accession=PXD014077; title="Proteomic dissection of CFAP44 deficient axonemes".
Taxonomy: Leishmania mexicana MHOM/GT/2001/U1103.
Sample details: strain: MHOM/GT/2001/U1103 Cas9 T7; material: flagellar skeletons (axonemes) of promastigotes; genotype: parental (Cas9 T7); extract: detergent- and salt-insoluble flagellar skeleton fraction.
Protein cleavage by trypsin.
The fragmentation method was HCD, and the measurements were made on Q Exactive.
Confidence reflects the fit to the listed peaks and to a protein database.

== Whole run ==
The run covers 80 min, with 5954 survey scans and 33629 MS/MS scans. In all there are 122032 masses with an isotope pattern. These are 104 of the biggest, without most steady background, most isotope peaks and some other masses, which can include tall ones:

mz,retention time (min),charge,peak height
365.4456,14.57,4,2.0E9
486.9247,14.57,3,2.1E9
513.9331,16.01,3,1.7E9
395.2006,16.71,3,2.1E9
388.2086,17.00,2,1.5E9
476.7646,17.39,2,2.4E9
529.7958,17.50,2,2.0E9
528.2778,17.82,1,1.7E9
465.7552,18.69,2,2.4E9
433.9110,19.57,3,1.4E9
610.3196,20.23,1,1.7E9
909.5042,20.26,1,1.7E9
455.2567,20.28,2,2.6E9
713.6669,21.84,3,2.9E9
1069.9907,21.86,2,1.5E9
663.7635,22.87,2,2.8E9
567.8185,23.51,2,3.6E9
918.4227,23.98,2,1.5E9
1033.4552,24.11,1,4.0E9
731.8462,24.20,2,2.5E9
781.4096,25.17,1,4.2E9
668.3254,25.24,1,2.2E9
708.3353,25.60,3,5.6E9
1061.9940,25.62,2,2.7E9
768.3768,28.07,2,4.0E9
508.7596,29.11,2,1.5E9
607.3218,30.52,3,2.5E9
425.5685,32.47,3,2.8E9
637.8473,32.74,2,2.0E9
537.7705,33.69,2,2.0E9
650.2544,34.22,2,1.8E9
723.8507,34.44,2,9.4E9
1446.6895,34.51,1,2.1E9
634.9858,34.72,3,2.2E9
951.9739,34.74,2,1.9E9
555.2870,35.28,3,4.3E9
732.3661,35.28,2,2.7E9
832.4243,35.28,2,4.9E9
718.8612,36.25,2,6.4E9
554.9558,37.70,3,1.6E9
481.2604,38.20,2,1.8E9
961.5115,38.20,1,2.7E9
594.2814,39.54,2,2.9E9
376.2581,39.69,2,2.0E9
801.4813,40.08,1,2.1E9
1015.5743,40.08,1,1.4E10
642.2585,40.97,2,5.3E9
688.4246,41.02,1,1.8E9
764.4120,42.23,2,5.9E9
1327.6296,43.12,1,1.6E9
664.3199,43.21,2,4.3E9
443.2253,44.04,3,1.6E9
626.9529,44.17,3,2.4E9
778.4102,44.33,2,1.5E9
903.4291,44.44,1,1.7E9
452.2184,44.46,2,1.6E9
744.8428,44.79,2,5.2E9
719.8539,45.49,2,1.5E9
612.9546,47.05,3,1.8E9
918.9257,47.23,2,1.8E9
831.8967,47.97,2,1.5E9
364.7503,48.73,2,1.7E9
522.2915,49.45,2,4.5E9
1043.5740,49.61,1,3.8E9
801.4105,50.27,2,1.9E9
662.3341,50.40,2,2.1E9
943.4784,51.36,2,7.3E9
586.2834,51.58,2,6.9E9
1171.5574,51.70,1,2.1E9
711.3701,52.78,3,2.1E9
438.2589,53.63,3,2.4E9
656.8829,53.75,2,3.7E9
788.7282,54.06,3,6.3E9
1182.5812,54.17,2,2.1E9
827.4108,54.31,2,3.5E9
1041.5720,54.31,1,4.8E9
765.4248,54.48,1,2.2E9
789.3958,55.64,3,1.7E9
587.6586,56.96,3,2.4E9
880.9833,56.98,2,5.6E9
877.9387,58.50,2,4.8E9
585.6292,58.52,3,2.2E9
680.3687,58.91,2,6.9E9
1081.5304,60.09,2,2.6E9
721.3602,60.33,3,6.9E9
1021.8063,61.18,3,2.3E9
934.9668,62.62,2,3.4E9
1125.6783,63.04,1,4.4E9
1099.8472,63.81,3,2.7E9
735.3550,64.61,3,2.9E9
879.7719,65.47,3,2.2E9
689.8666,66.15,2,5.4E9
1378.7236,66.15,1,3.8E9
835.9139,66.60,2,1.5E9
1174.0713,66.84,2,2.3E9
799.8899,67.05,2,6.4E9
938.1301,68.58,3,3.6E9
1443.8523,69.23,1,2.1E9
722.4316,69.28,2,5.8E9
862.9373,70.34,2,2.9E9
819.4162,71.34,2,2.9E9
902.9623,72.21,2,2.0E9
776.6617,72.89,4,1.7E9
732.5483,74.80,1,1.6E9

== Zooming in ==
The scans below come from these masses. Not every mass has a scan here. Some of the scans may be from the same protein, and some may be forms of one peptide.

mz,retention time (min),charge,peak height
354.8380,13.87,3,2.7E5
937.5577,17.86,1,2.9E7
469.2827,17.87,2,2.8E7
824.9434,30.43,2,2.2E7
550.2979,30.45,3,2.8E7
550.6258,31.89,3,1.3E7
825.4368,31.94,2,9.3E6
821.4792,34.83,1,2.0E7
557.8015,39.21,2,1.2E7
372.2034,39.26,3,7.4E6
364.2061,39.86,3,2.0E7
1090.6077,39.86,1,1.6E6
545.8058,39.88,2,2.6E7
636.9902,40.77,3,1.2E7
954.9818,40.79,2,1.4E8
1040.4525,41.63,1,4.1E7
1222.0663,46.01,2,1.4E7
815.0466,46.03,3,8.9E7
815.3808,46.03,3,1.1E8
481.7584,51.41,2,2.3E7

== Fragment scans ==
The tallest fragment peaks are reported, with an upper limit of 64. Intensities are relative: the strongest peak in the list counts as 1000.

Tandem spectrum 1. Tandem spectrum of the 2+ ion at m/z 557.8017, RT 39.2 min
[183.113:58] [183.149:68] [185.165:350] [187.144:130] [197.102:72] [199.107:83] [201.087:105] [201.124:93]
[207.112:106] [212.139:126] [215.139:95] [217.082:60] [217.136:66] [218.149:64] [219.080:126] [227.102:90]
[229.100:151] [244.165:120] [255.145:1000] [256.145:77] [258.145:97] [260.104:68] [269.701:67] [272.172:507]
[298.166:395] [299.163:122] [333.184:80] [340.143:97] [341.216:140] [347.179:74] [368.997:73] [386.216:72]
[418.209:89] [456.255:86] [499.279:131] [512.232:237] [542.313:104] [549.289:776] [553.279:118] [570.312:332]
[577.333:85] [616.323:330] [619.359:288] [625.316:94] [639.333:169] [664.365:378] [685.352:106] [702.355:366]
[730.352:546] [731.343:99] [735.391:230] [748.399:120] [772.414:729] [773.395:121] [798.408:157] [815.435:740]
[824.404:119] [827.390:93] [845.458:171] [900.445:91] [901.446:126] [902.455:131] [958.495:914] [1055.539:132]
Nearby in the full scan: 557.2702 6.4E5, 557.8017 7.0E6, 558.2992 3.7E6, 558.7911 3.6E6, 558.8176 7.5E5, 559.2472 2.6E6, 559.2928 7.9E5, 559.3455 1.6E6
Interpretation: RWGVAC[+57.0215]LPR
Probability: 0.99
From: Ribosomal protein L3 (LMXM_31_3130, E9B396)
Fragment assignments: 255.15 -> y2-NH3; 958.50 -> y8; 549.29 -> precursor-NH3^2; 772.41 -> y7; 730.35 -> b6; 272.17 -> y2; 702.36 -> a6; 570.31 -> b5; 616.32 -> y5; 499.28 -> b4

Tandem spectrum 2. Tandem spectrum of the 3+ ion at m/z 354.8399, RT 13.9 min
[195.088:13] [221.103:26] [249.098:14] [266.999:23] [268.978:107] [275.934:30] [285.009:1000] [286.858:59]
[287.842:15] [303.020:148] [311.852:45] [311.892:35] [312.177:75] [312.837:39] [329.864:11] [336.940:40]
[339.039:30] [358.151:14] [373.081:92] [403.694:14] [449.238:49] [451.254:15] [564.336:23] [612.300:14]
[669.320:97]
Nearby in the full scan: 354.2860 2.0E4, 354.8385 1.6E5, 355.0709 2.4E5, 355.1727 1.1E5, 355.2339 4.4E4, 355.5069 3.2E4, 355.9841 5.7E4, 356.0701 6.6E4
Interpretation: AGQHGYHHR
Probability: 0.90
From: Ribosomal protein L3 (LMXM_31_3130, E9B396)
Fragment assignments: 669.32 -> y5; 312.18 -> y2; 449.24 -> y3; 403.69 -> y6^2; 612.30 -> y4

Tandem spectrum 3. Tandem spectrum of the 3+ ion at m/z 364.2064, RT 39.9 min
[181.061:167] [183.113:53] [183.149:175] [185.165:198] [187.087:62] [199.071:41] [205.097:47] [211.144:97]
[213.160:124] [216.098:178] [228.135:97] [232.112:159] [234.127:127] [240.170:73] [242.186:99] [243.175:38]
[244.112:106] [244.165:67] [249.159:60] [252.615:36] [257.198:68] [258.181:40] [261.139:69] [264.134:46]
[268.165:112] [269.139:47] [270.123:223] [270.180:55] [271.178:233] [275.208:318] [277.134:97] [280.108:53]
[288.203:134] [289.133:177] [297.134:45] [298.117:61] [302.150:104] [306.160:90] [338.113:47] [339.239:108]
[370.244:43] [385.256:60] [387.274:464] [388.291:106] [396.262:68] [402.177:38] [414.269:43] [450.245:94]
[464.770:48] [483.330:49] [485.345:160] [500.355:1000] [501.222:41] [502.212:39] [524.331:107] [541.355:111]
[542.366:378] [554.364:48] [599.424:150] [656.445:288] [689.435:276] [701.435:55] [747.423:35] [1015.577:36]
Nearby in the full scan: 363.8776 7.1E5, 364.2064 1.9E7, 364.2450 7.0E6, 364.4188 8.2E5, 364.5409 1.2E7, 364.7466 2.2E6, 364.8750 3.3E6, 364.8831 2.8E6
Interpretation: SQWFGPLKK
Probability: 0.99
From: Ribosomal protein L3 (LMXM_31_3130, E9B396)
Fragment assignments: 542.37 -> y5; 275.21 -> y2; 689.44 -> y6; 216.10 -> b2; 485.35 -> y4; 388.29 -> y3; 257.20 -> y2-H2O; 199.07 -> b2-NH3; 258.18 -> y2-NH3; 402.18 -> b3; 243.18 -> y4^2
Probable second peptide in the scan: AGVLVLR, charge 2, m/z 364.24; its peaks: 228.14 -> b3; 288.20 -> y2; 387.27 -> y3; 500.36 -> y4; 599.42 -> y5; 656.45 -> y6

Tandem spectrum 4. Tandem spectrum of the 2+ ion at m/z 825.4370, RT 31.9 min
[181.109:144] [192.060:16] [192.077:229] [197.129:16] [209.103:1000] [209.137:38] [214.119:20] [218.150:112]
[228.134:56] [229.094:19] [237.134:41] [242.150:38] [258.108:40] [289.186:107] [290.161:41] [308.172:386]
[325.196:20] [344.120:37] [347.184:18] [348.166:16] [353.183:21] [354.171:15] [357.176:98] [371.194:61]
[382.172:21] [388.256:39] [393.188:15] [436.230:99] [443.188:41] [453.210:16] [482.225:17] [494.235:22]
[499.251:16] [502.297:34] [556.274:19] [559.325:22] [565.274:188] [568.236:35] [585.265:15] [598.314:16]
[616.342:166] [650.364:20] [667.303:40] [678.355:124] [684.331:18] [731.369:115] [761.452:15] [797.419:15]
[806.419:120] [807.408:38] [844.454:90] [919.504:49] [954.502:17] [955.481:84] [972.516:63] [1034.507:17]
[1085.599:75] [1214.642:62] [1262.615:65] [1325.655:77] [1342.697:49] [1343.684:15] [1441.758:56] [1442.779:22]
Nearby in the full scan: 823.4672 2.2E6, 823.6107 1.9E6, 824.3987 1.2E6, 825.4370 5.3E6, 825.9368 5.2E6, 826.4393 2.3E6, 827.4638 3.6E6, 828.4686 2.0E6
Interpretation: AHVQEIQIN[+0.9840]GGNVAAK
Probability: 0.99
From: Ribosomal protein L3 (LMXM_31_3130, E9B396)
Fragment assignments: 209.10 -> b2; 308.17 -> b3; 565.27 -> b5; 616.34 -> y7; 181.11 -> a2; 678.36 -> b6; 806.42 -> b7; 731.37 -> y8; 218.15 -> y2; 289.19 -> y3; 436.23 -> b4; 357.18 -> int VQE; 844.45 -> y9; 955.48 -> y10-NH3; 1325.66 -> y13-NH3; 1085.60 -> y11; 1262.62 -> b12; 972.52 -> y10; 1214.64 -> y12; 371.19 -> int QEI; 1441.76 -> y14; 228.13 -> int VQ; 919.50 -> b8; 1342.70 -> y13; 290.16 -> b3-H2O; 237.13 -> int HV; 258.11 -> int QE; 388.26 -> y4; 242.15 -> int IQ; 344.12 -> int N[+0.9840]GGN; 502.30 -> y5; 494.24 -> int HVQE; 559.33 -> y6; 353.18 -> int QEI-H2O; 214.12 -> int NV; 650.36 -> a6; 229.09 -> int GGN; 499.25 -> int QEIQ; 1343.68 -> b13-H2O

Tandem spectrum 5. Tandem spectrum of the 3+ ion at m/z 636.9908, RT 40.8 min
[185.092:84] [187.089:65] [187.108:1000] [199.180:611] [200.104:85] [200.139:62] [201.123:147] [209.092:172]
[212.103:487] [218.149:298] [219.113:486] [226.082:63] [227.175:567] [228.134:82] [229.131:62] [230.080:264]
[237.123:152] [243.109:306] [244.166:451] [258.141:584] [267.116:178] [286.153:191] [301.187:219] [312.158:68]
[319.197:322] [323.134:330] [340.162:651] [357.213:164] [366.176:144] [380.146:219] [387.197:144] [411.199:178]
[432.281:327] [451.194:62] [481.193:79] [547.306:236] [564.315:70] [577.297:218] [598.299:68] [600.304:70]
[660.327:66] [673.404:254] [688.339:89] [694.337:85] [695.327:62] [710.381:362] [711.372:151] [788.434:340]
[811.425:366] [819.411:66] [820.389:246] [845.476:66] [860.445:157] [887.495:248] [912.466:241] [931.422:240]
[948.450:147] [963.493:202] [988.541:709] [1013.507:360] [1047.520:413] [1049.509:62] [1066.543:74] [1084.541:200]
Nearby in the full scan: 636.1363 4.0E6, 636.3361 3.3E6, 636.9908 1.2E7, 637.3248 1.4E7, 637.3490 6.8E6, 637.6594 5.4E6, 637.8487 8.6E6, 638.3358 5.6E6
Interpretation: SVAVEPNQATTTYDLTAK
Probability: 0.99
From: Ribosomal protein L3 (LMXM_31_3130, E9B396)
Fragment assignments: 187.11 -> b2; 340.16 -> int PNQ; 258.14 -> b3; 811.43 -> y7; 710.38 -> y6; 1013.51 -> y9; 432.28 -> y4; 319.20 -> y3; 218.15 -> y2; 912.47 -> y8; 547.31 -> y5; 380.15 -> int TYD; 301.19 -> y3-H2O; 1084.54 -> y10; 411.20 -> int PNQA; 357.21 -> b4; 201.12 -> y2-NH3; 481.19 -> int TTYD; 1066.54 -> y10-H2O; 598.30 -> y11-NH3^2; 200.14 -> y2-H2O

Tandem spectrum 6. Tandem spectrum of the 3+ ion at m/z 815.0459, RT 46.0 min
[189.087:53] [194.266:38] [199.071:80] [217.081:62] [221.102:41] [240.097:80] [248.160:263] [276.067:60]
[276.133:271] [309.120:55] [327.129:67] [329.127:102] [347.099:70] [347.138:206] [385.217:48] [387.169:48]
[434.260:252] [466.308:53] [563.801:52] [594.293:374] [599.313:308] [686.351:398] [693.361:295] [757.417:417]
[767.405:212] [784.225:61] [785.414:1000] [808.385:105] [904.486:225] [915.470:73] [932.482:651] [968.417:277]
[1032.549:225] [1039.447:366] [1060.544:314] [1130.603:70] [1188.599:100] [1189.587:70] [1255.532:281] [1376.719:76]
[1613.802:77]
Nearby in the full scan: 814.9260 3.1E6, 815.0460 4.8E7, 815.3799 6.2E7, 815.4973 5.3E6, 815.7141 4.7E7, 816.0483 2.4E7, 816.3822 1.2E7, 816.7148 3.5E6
Interpretation: EVRVDSVFQQSEAC[+57.0215]DVC[+57.0215]SVTK
Probability: 0.99
From: Ribosomal protein L3 (LMXM_31_3130, E9B396)
Fragment assignments: 785.41 -> b7; 932.48 -> b8; 757.42 -> a7; 686.35 -> b6; 594.29 -> y5; 1039.45 -> y9; 1060.54 -> b9; 599.31 -> b5; 693.36 -> y6; 1255.53 -> y11; 968.42 -> y8; 276.13 -> int FQ; 248.16 -> y2; 434.26 -> y4; 904.49 -> a8; 1032.55 -> a9; 767.41 -> b7-H2O; 347.14 -> int VC[+57.0215]S; 808.39 -> y7; 329.13 -> int VC[+57.0215]S-H2O; 1188.60 -> b10; 199.07 -> int SE-H2O; 347.10 -> int AC[+57.0215]D; 217.08 -> int SE; 276.07 -> int C[+57.0215]D; 189.09 -> int SE-CO; 385.22 -> b3

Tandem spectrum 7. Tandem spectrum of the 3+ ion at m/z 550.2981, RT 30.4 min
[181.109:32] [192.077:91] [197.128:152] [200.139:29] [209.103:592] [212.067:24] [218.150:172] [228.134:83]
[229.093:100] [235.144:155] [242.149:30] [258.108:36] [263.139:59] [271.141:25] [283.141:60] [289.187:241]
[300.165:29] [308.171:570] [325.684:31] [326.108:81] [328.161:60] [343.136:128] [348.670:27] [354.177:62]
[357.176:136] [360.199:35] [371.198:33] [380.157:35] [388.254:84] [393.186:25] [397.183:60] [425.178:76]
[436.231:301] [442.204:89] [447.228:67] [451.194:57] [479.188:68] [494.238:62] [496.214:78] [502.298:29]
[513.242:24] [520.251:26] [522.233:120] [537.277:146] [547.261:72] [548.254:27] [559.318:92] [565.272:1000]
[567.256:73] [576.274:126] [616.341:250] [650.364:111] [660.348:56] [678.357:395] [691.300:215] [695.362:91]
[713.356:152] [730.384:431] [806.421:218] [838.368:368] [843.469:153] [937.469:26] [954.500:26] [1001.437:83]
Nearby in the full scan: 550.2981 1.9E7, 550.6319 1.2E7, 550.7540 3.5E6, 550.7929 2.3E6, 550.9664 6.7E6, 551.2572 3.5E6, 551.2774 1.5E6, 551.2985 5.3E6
Against scan 4, the neutral mass is about 0.99 Da lighter. Shared peaks include scan 4's b6, b7, y2, y3, y4, y5, y6 and y7. Shifted by that mass: that scan's y8 to 730.38, y9 to 843.47.
Interpretation: AHVQEIQINGGNVAAK
Probability: 0.99
From: Ribosomal protein L3 (LMXM_31_3130, E9B396)
Fragment assignments: 565.27 -> b5; 209.10 -> b2; 308.17 -> b3; 730.38 -> y8; 678.36 -> b6; 436.23 -> b4; 616.34 -> y7; 289.19 -> y3; 806.42 -> b7; 218.15 -> y2; 843.47 -> y9; 713.36 -> y8-NH3; 537.28 -> b10-NH3^2; 357.18 -> int VQE; 343.14 -> int NGGN; 650.36 -> a6; 229.09 -> int NGG; 559.32 -> y6; 388.25 -> y4; 228.13 -> int VQ; 547.26 -> b5-H2O; 494.24 -> int HVQE; 328.16 -> int GGNV; 283.14 -> b5^2; 660.35 -> b6-H2O; 258.11 -> int QE; 181.11 -> a2; 242.15 -> int IQ; 200.14 -> y2-H2O; 502.30 -> y5; 954.50 -> y10-NH3; 271.14 -> int GNV

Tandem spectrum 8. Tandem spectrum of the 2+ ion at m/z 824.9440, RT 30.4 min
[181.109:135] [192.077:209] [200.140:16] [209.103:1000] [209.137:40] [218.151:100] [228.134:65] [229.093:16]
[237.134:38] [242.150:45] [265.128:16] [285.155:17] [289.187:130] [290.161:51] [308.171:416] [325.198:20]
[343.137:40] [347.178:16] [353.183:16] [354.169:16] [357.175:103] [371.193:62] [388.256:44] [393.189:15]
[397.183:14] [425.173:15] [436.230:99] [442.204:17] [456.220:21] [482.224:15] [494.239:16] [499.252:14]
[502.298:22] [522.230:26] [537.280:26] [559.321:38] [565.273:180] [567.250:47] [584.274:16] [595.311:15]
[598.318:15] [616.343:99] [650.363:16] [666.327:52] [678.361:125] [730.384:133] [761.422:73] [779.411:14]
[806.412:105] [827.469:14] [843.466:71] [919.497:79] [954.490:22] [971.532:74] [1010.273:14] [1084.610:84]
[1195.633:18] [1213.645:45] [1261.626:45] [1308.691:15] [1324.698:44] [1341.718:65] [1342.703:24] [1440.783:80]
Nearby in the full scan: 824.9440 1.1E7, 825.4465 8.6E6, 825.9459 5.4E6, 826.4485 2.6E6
Same neutral mass as scan 7, at another charge and at about the same time. The peaks in common include scan 7's y2, y3, y4, y5, y6, y7, y8 and y9.
Interpretation: AHVQEIQINGGNVAAK
Probability: 0.99
From: Ribosomal protein L3 (LMXM_31_3130, E9B396)
Fragment assignments: 209.10 -> b2; 308.17 -> b3; 565.27 -> b5; 181.11 -> a2; 730.38 -> y8; 289.19 -> y3; 678.36 -> b6; 806.41 -> b7; 357.18 -> int VQE; 218.15 -> y2; 616.34 -> y7; 436.23 -> b4; 1084.61 -> y11; 1440.78 -> y14; 919.50 -> b8; 971.53 -> y10; 843.47 -> y9; 228.13 -> int VQ; 1341.72 -> y13; 371.19 -> int QEI; 290.16 -> b3-H2O; 1213.65 -> y12; 242.15 -> int IQ; 1261.63 -> b12; 1324.70 -> y13-NH3; 388.26 -> y4; 343.14 -> int NGGN; 237.13 -> int HV; 559.32 -> y6; 537.28 -> b10-NH3^2; 1342.70 -> b13-H2O; 502.30 -> y5; 954.49 -> y10-NH3; 1195.63 -> y12-H2O; 285.16 -> int ING; 353.18 -> int QEI-H2O; 229.09 -> int NGG; 650.36 -> a6; 200.14 -> y2-H2O; 494.24 -> int HVQE; 598.32 -> y12-H2O^2; 499.25 -> int QEIQ

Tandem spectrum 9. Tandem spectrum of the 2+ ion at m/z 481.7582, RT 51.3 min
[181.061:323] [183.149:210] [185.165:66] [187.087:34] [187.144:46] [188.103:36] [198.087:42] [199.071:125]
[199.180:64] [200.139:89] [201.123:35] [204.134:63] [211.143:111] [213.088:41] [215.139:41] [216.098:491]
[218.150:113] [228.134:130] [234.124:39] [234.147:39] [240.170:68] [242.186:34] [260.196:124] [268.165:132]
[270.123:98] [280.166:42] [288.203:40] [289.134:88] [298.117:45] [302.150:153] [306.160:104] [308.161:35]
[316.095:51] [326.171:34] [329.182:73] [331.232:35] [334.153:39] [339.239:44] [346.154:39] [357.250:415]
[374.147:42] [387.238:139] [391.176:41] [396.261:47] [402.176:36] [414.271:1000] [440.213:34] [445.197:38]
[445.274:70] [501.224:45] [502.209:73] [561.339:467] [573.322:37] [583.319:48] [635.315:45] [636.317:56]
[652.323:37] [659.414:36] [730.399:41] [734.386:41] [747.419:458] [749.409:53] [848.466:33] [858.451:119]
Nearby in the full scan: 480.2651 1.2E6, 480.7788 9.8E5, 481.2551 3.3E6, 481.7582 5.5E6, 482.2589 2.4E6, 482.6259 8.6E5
Against scan 3, the neutral mass is about 128.10 Da lighter. The peaks in common include scan 3's b2 and b3. Moved by the same mass: that scan's y3 to 260.20 (y2 here), y4 to 357.25 (y3 here), y5 to 414.27 (y4 here), y6 to 561.34 (y5 here).
Interpretation: SQWFGPLK
Probability: 0.99
From: Ribosomal protein L3 (LMXM_31_3130, E9B396)
Fragment assignments: 414.27 -> y4; 216.10 -> b2; 561.34 -> y5; 747.42 -> y6; 357.25 -> y3; 183.15 -> int PL-CO; 302.15 -> int FGP; 268.17 -> int GPL; 199.07 -> b2-NH3; 260.20 -> y2; 858.45 -> y7-NH3; 211.14 -> int PL; 306.16 -> int WF-CO; 396.26 -> y4-H2O; 339.24 -> y3-H2O; 198.09 -> b2-H2O; 391.18 -> int WFG; 730.40 -> y6-NH3; 334.15 -> int WF; 188.10 -> a2; 402.18 -> b3; 242.19 -> y2-H2O

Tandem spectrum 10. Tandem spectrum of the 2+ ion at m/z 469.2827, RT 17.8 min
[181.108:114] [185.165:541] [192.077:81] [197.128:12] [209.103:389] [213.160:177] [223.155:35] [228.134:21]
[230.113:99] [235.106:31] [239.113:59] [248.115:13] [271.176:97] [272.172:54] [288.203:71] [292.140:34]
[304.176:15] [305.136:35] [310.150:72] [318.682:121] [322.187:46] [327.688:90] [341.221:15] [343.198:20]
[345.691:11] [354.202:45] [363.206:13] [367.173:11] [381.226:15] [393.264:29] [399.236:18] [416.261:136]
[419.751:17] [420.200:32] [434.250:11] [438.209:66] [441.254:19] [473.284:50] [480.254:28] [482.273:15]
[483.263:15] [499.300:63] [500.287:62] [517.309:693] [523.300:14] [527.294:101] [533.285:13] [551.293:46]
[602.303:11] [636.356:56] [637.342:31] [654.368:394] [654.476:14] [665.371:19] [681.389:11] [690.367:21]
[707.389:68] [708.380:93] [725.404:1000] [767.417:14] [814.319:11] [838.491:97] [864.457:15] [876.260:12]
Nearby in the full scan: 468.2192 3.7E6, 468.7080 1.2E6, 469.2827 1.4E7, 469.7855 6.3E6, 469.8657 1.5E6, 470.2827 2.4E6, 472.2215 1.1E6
Interpretation: VIAHTQLR
Probability: 0.99
From: Ribosomal protein L3 (LMXM_31_3130, E9B396)
Fragment assignments: 725.40 -> y6; 517.31 -> y4; 185.17 -> a2; 654.37 -> y5; 209.10 -> int AH; 213.16 -> b2; 416.26 -> y3; 318.68 -> y5-H2O^2; 181.11 -> int AH-CO; 230.11 -> int TQ; 271.18 -> y2-NH3; 838.49 -> y7; 708.38 -> y6-NH3; 327.69 -> y5^2; 310.15 -> int AHT; 288.20 -> y2; 707.39 -> y6-H2O; 438.21 -> int AHTQ; 499.30 -> y4-H2O; 500.29 -> y4-NH3; 239.11 -> int HT; 636.36 -> y5-H2O; 322.19 -> int IAH; 354.20 -> y6-H2O^2; 292.14 -> int AHT-H2O; 637.34 -> y5-NH3; 480.25 -> int HTQL; 343.20 -> int TQL; 399.24 -> y3-NH3; 419.75 -> y7^2; 363.21 -> y6^2; 367.17 -> int HTQ

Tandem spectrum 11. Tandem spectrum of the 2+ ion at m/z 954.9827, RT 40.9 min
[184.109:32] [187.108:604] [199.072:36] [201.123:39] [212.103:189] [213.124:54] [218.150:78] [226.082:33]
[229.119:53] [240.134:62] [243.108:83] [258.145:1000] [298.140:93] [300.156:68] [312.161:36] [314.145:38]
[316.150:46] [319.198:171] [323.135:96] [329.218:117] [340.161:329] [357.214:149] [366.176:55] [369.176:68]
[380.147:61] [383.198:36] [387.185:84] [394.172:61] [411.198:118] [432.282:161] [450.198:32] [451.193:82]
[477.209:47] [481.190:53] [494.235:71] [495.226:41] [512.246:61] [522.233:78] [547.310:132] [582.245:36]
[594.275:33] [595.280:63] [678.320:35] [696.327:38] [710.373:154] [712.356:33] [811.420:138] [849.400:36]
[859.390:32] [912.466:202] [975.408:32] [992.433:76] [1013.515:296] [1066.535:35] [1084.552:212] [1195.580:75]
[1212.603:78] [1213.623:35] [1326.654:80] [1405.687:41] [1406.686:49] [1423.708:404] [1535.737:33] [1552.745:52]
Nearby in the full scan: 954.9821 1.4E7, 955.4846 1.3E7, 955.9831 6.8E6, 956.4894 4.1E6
Same neutral mass as scan 5, at another charge and at about the same time. Recurring here: that scan's y3, y4, y5, y6, y7, y8, y9 and y10.
Interpretation: SVAVEPNQATTTYDLTAK
Probability: 0.99
From: Ribosomal protein L3 (LMXM_31_3130, E9B396)
Fragment assignments: 258.15 -> b3; 187.11 -> b2; 1423.71 -> y13; 340.16 -> int PNQ; 1013.52 -> y9; 1084.55 -> y10; 912.47 -> y8; 212.10 -> int PN; 319.20 -> y3; 432.28 -> y4; 710.37 -> y6; 357.21 -> b4; 811.42 -> y7; 547.31 -> y5; 411.20 -> int PNQA; 329.22 -> a4; 243.11 -> int NQ; 1326.65 -> y12; 1212.60 -> y11; 218.15 -> y2; 1195.58 -> y11-NH3; 300.16 -> int AVE; 240.13 -> b3-H2O; 380.15 -> int TYD; 512.25 -> int PNQAT; 229.12 -> int VE; 481.19 -> int TTYD; 1552.75 -> y14; 1406.69 -> y13-NH3; 1405.69 -> y13-H2O; 201.12 -> y2-NH3; 314.15 -> int NQA; 1066.54 -> y10-H2O; 712.36 -> y13^2; 184.11 -> int PN-CO

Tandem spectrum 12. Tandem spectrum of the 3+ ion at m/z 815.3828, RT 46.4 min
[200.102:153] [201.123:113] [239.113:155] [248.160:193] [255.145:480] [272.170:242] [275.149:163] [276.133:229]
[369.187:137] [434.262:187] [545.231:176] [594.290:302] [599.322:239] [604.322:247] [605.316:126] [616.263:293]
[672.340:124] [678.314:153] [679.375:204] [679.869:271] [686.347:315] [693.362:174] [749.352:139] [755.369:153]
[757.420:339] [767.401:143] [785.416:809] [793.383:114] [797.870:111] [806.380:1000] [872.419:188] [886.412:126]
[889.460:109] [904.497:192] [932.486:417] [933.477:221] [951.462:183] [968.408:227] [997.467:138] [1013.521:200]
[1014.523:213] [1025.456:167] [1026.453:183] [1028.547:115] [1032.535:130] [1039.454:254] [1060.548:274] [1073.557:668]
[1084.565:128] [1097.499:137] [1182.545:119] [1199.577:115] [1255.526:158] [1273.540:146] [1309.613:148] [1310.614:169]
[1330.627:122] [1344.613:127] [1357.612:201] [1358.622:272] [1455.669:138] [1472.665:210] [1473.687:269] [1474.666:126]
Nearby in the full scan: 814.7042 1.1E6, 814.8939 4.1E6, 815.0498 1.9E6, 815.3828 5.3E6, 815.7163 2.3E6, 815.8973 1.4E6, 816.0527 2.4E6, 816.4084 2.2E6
Interpretation: EVRVDSVFQQSEAC[+57.0215]DVC[+57.0215]SVTK selected as M+1
Probability: 0.99
From: Ribosomal protein L3 (LMXM_31_3130, E9B396)
Fragment assignments: 785.42 -> b7; 932.49 -> b8; 757.42 -> a7; 686.35 -> b6; 594.29 -> y5; 1060.55 -> b9; 1039.45 -> y9; 599.32 -> b5; 968.41 -> y8; 248.16 -> y2; 434.26 -> y4; 693.36 -> y6; 1255.53 -> y11; 767.40 -> b7-H2O; 201.12 -> a2

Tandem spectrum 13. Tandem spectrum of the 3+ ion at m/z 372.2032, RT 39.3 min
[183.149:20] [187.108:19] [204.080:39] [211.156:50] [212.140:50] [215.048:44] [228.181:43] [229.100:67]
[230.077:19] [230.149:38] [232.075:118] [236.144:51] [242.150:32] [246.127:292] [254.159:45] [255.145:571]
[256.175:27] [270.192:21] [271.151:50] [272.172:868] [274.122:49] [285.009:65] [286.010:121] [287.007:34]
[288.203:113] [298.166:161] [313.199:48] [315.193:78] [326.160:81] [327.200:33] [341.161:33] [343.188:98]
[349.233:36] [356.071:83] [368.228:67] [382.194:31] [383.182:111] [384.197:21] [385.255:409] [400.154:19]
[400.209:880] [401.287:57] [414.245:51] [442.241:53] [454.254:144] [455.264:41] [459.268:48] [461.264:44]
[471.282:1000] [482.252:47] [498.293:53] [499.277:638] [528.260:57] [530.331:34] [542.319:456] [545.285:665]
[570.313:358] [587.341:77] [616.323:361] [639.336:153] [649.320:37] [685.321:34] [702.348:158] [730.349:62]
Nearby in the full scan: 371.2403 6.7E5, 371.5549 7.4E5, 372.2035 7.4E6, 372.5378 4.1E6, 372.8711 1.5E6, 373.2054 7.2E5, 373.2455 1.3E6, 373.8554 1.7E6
Same neutral mass as scan 1, in a different charge state and at about the same time. Recurring here: scan 1's b4, b5, b6, y2 and y5.
Interpretation: RWGVAC[+57.0215]LPR
Probability: 0.99
From: Ribosomal protein L3 (LMXM_31_3130, E9B396)
Fragment assignments: 471.28 -> a4; 400.21 -> b3; 272.17 -> y2; 545.29 -> y4; 499.28 -> b4; 255.15 -> y2-NH3; 542.32 -> a5; 385.26 -> y3; 616.32 -> y5; 570.31 -> b5; 246.13 -> int C[+57.0215]L-CO; 702.35 -> a6; 232.08 -> int AC[+57.0215]; 383.18 -> b3-NH3; 343.19 -> b2; 326.16 -> b2-NH3; 315.19 -> a2; 368.23 -> y3-NH3; 730.35 -> b6; 528.26 -> y4-NH3; 274.12 -> int C[+57.0215]L; 482.25 -> b4-NH3; 254.16 -> y2-H2O; 204.08 -> int AC[+57.0215]-CO; 382.19 -> b3-H2O

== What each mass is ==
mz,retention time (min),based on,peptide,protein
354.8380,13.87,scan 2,AGQHGYHHR,Ribosomal protein L3 (E9B396)
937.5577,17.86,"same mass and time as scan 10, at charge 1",VIAHTQLR,Ribosomal protein L3 (E9B396)
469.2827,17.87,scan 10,VIAHTQLR,Ribosomal protein L3 (E9B396)
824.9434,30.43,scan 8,AHVQEIQINGGNVAAK,Ribosomal protein L3 (E9B396)
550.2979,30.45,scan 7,AHVQEIQINGGNVAAK,Ribosomal protein L3 (E9B396)
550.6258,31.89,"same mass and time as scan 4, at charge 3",AHVQEIQIN[+0.9840]GGNVAAK,Ribosomal protein L3 (E9B396)
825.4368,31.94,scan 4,AHVQEIQIN[+0.9840]GGNVAAK,Ribosomal protein L3 (E9B396)
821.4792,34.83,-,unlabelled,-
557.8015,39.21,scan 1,RWGVAC[+57.0215]LPR,Ribosomal protein L3 (E9B396)
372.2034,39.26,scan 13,RWGVAC[+57.0215]LPR,Ribosomal protein L3 (E9B396)
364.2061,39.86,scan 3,SQWFGPLKK,Ribosomal protein L3 (E9B396)
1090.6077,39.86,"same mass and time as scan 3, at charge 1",SQWFGPLKK,Ribosomal protein L3 (E9B396)
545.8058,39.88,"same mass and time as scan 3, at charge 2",SQWFGPLKK,Ribosomal protein L3 (E9B396)
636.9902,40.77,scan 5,SVAVEPNQATTTYDLTAK,Ribosomal protein L3 (E9B396)
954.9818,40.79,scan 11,SVAVEPNQATTTYDLTAK,Ribosomal protein L3 (E9B396)
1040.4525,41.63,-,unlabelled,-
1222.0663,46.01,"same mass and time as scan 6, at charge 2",EVRVDSVFQQSEAC[+57.0215]DVC[+57.0215]SVTK,Ribosomal protein L3 (E9B396)
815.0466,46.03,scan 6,EVRVDSVFQQSEAC[+57.0215]DVC[+57.0215]SVTK,Ribosomal protein L3 (E9B396)
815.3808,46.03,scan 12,EVRVDSVFQQSEAC[+57.0215]DVC[+57.0215]SVTK selected as M+1,Ribosomal protein L3 (E9B396)
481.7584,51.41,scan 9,SQWFGPLK,Ribosomal protein L3 (E9B396)

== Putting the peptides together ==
- Scans 1, 2, 3, 4, 5, 6, 7, 8, 9, 10, 11, 12 and 13: 8 peptides of Ribosomal protein L3 (LMXM_31_3130, E9B396). These scans cover residues 162-169, 181-196, 207-227, 237-245, 272-280, 293-310 and 384-392 of its 419 residues.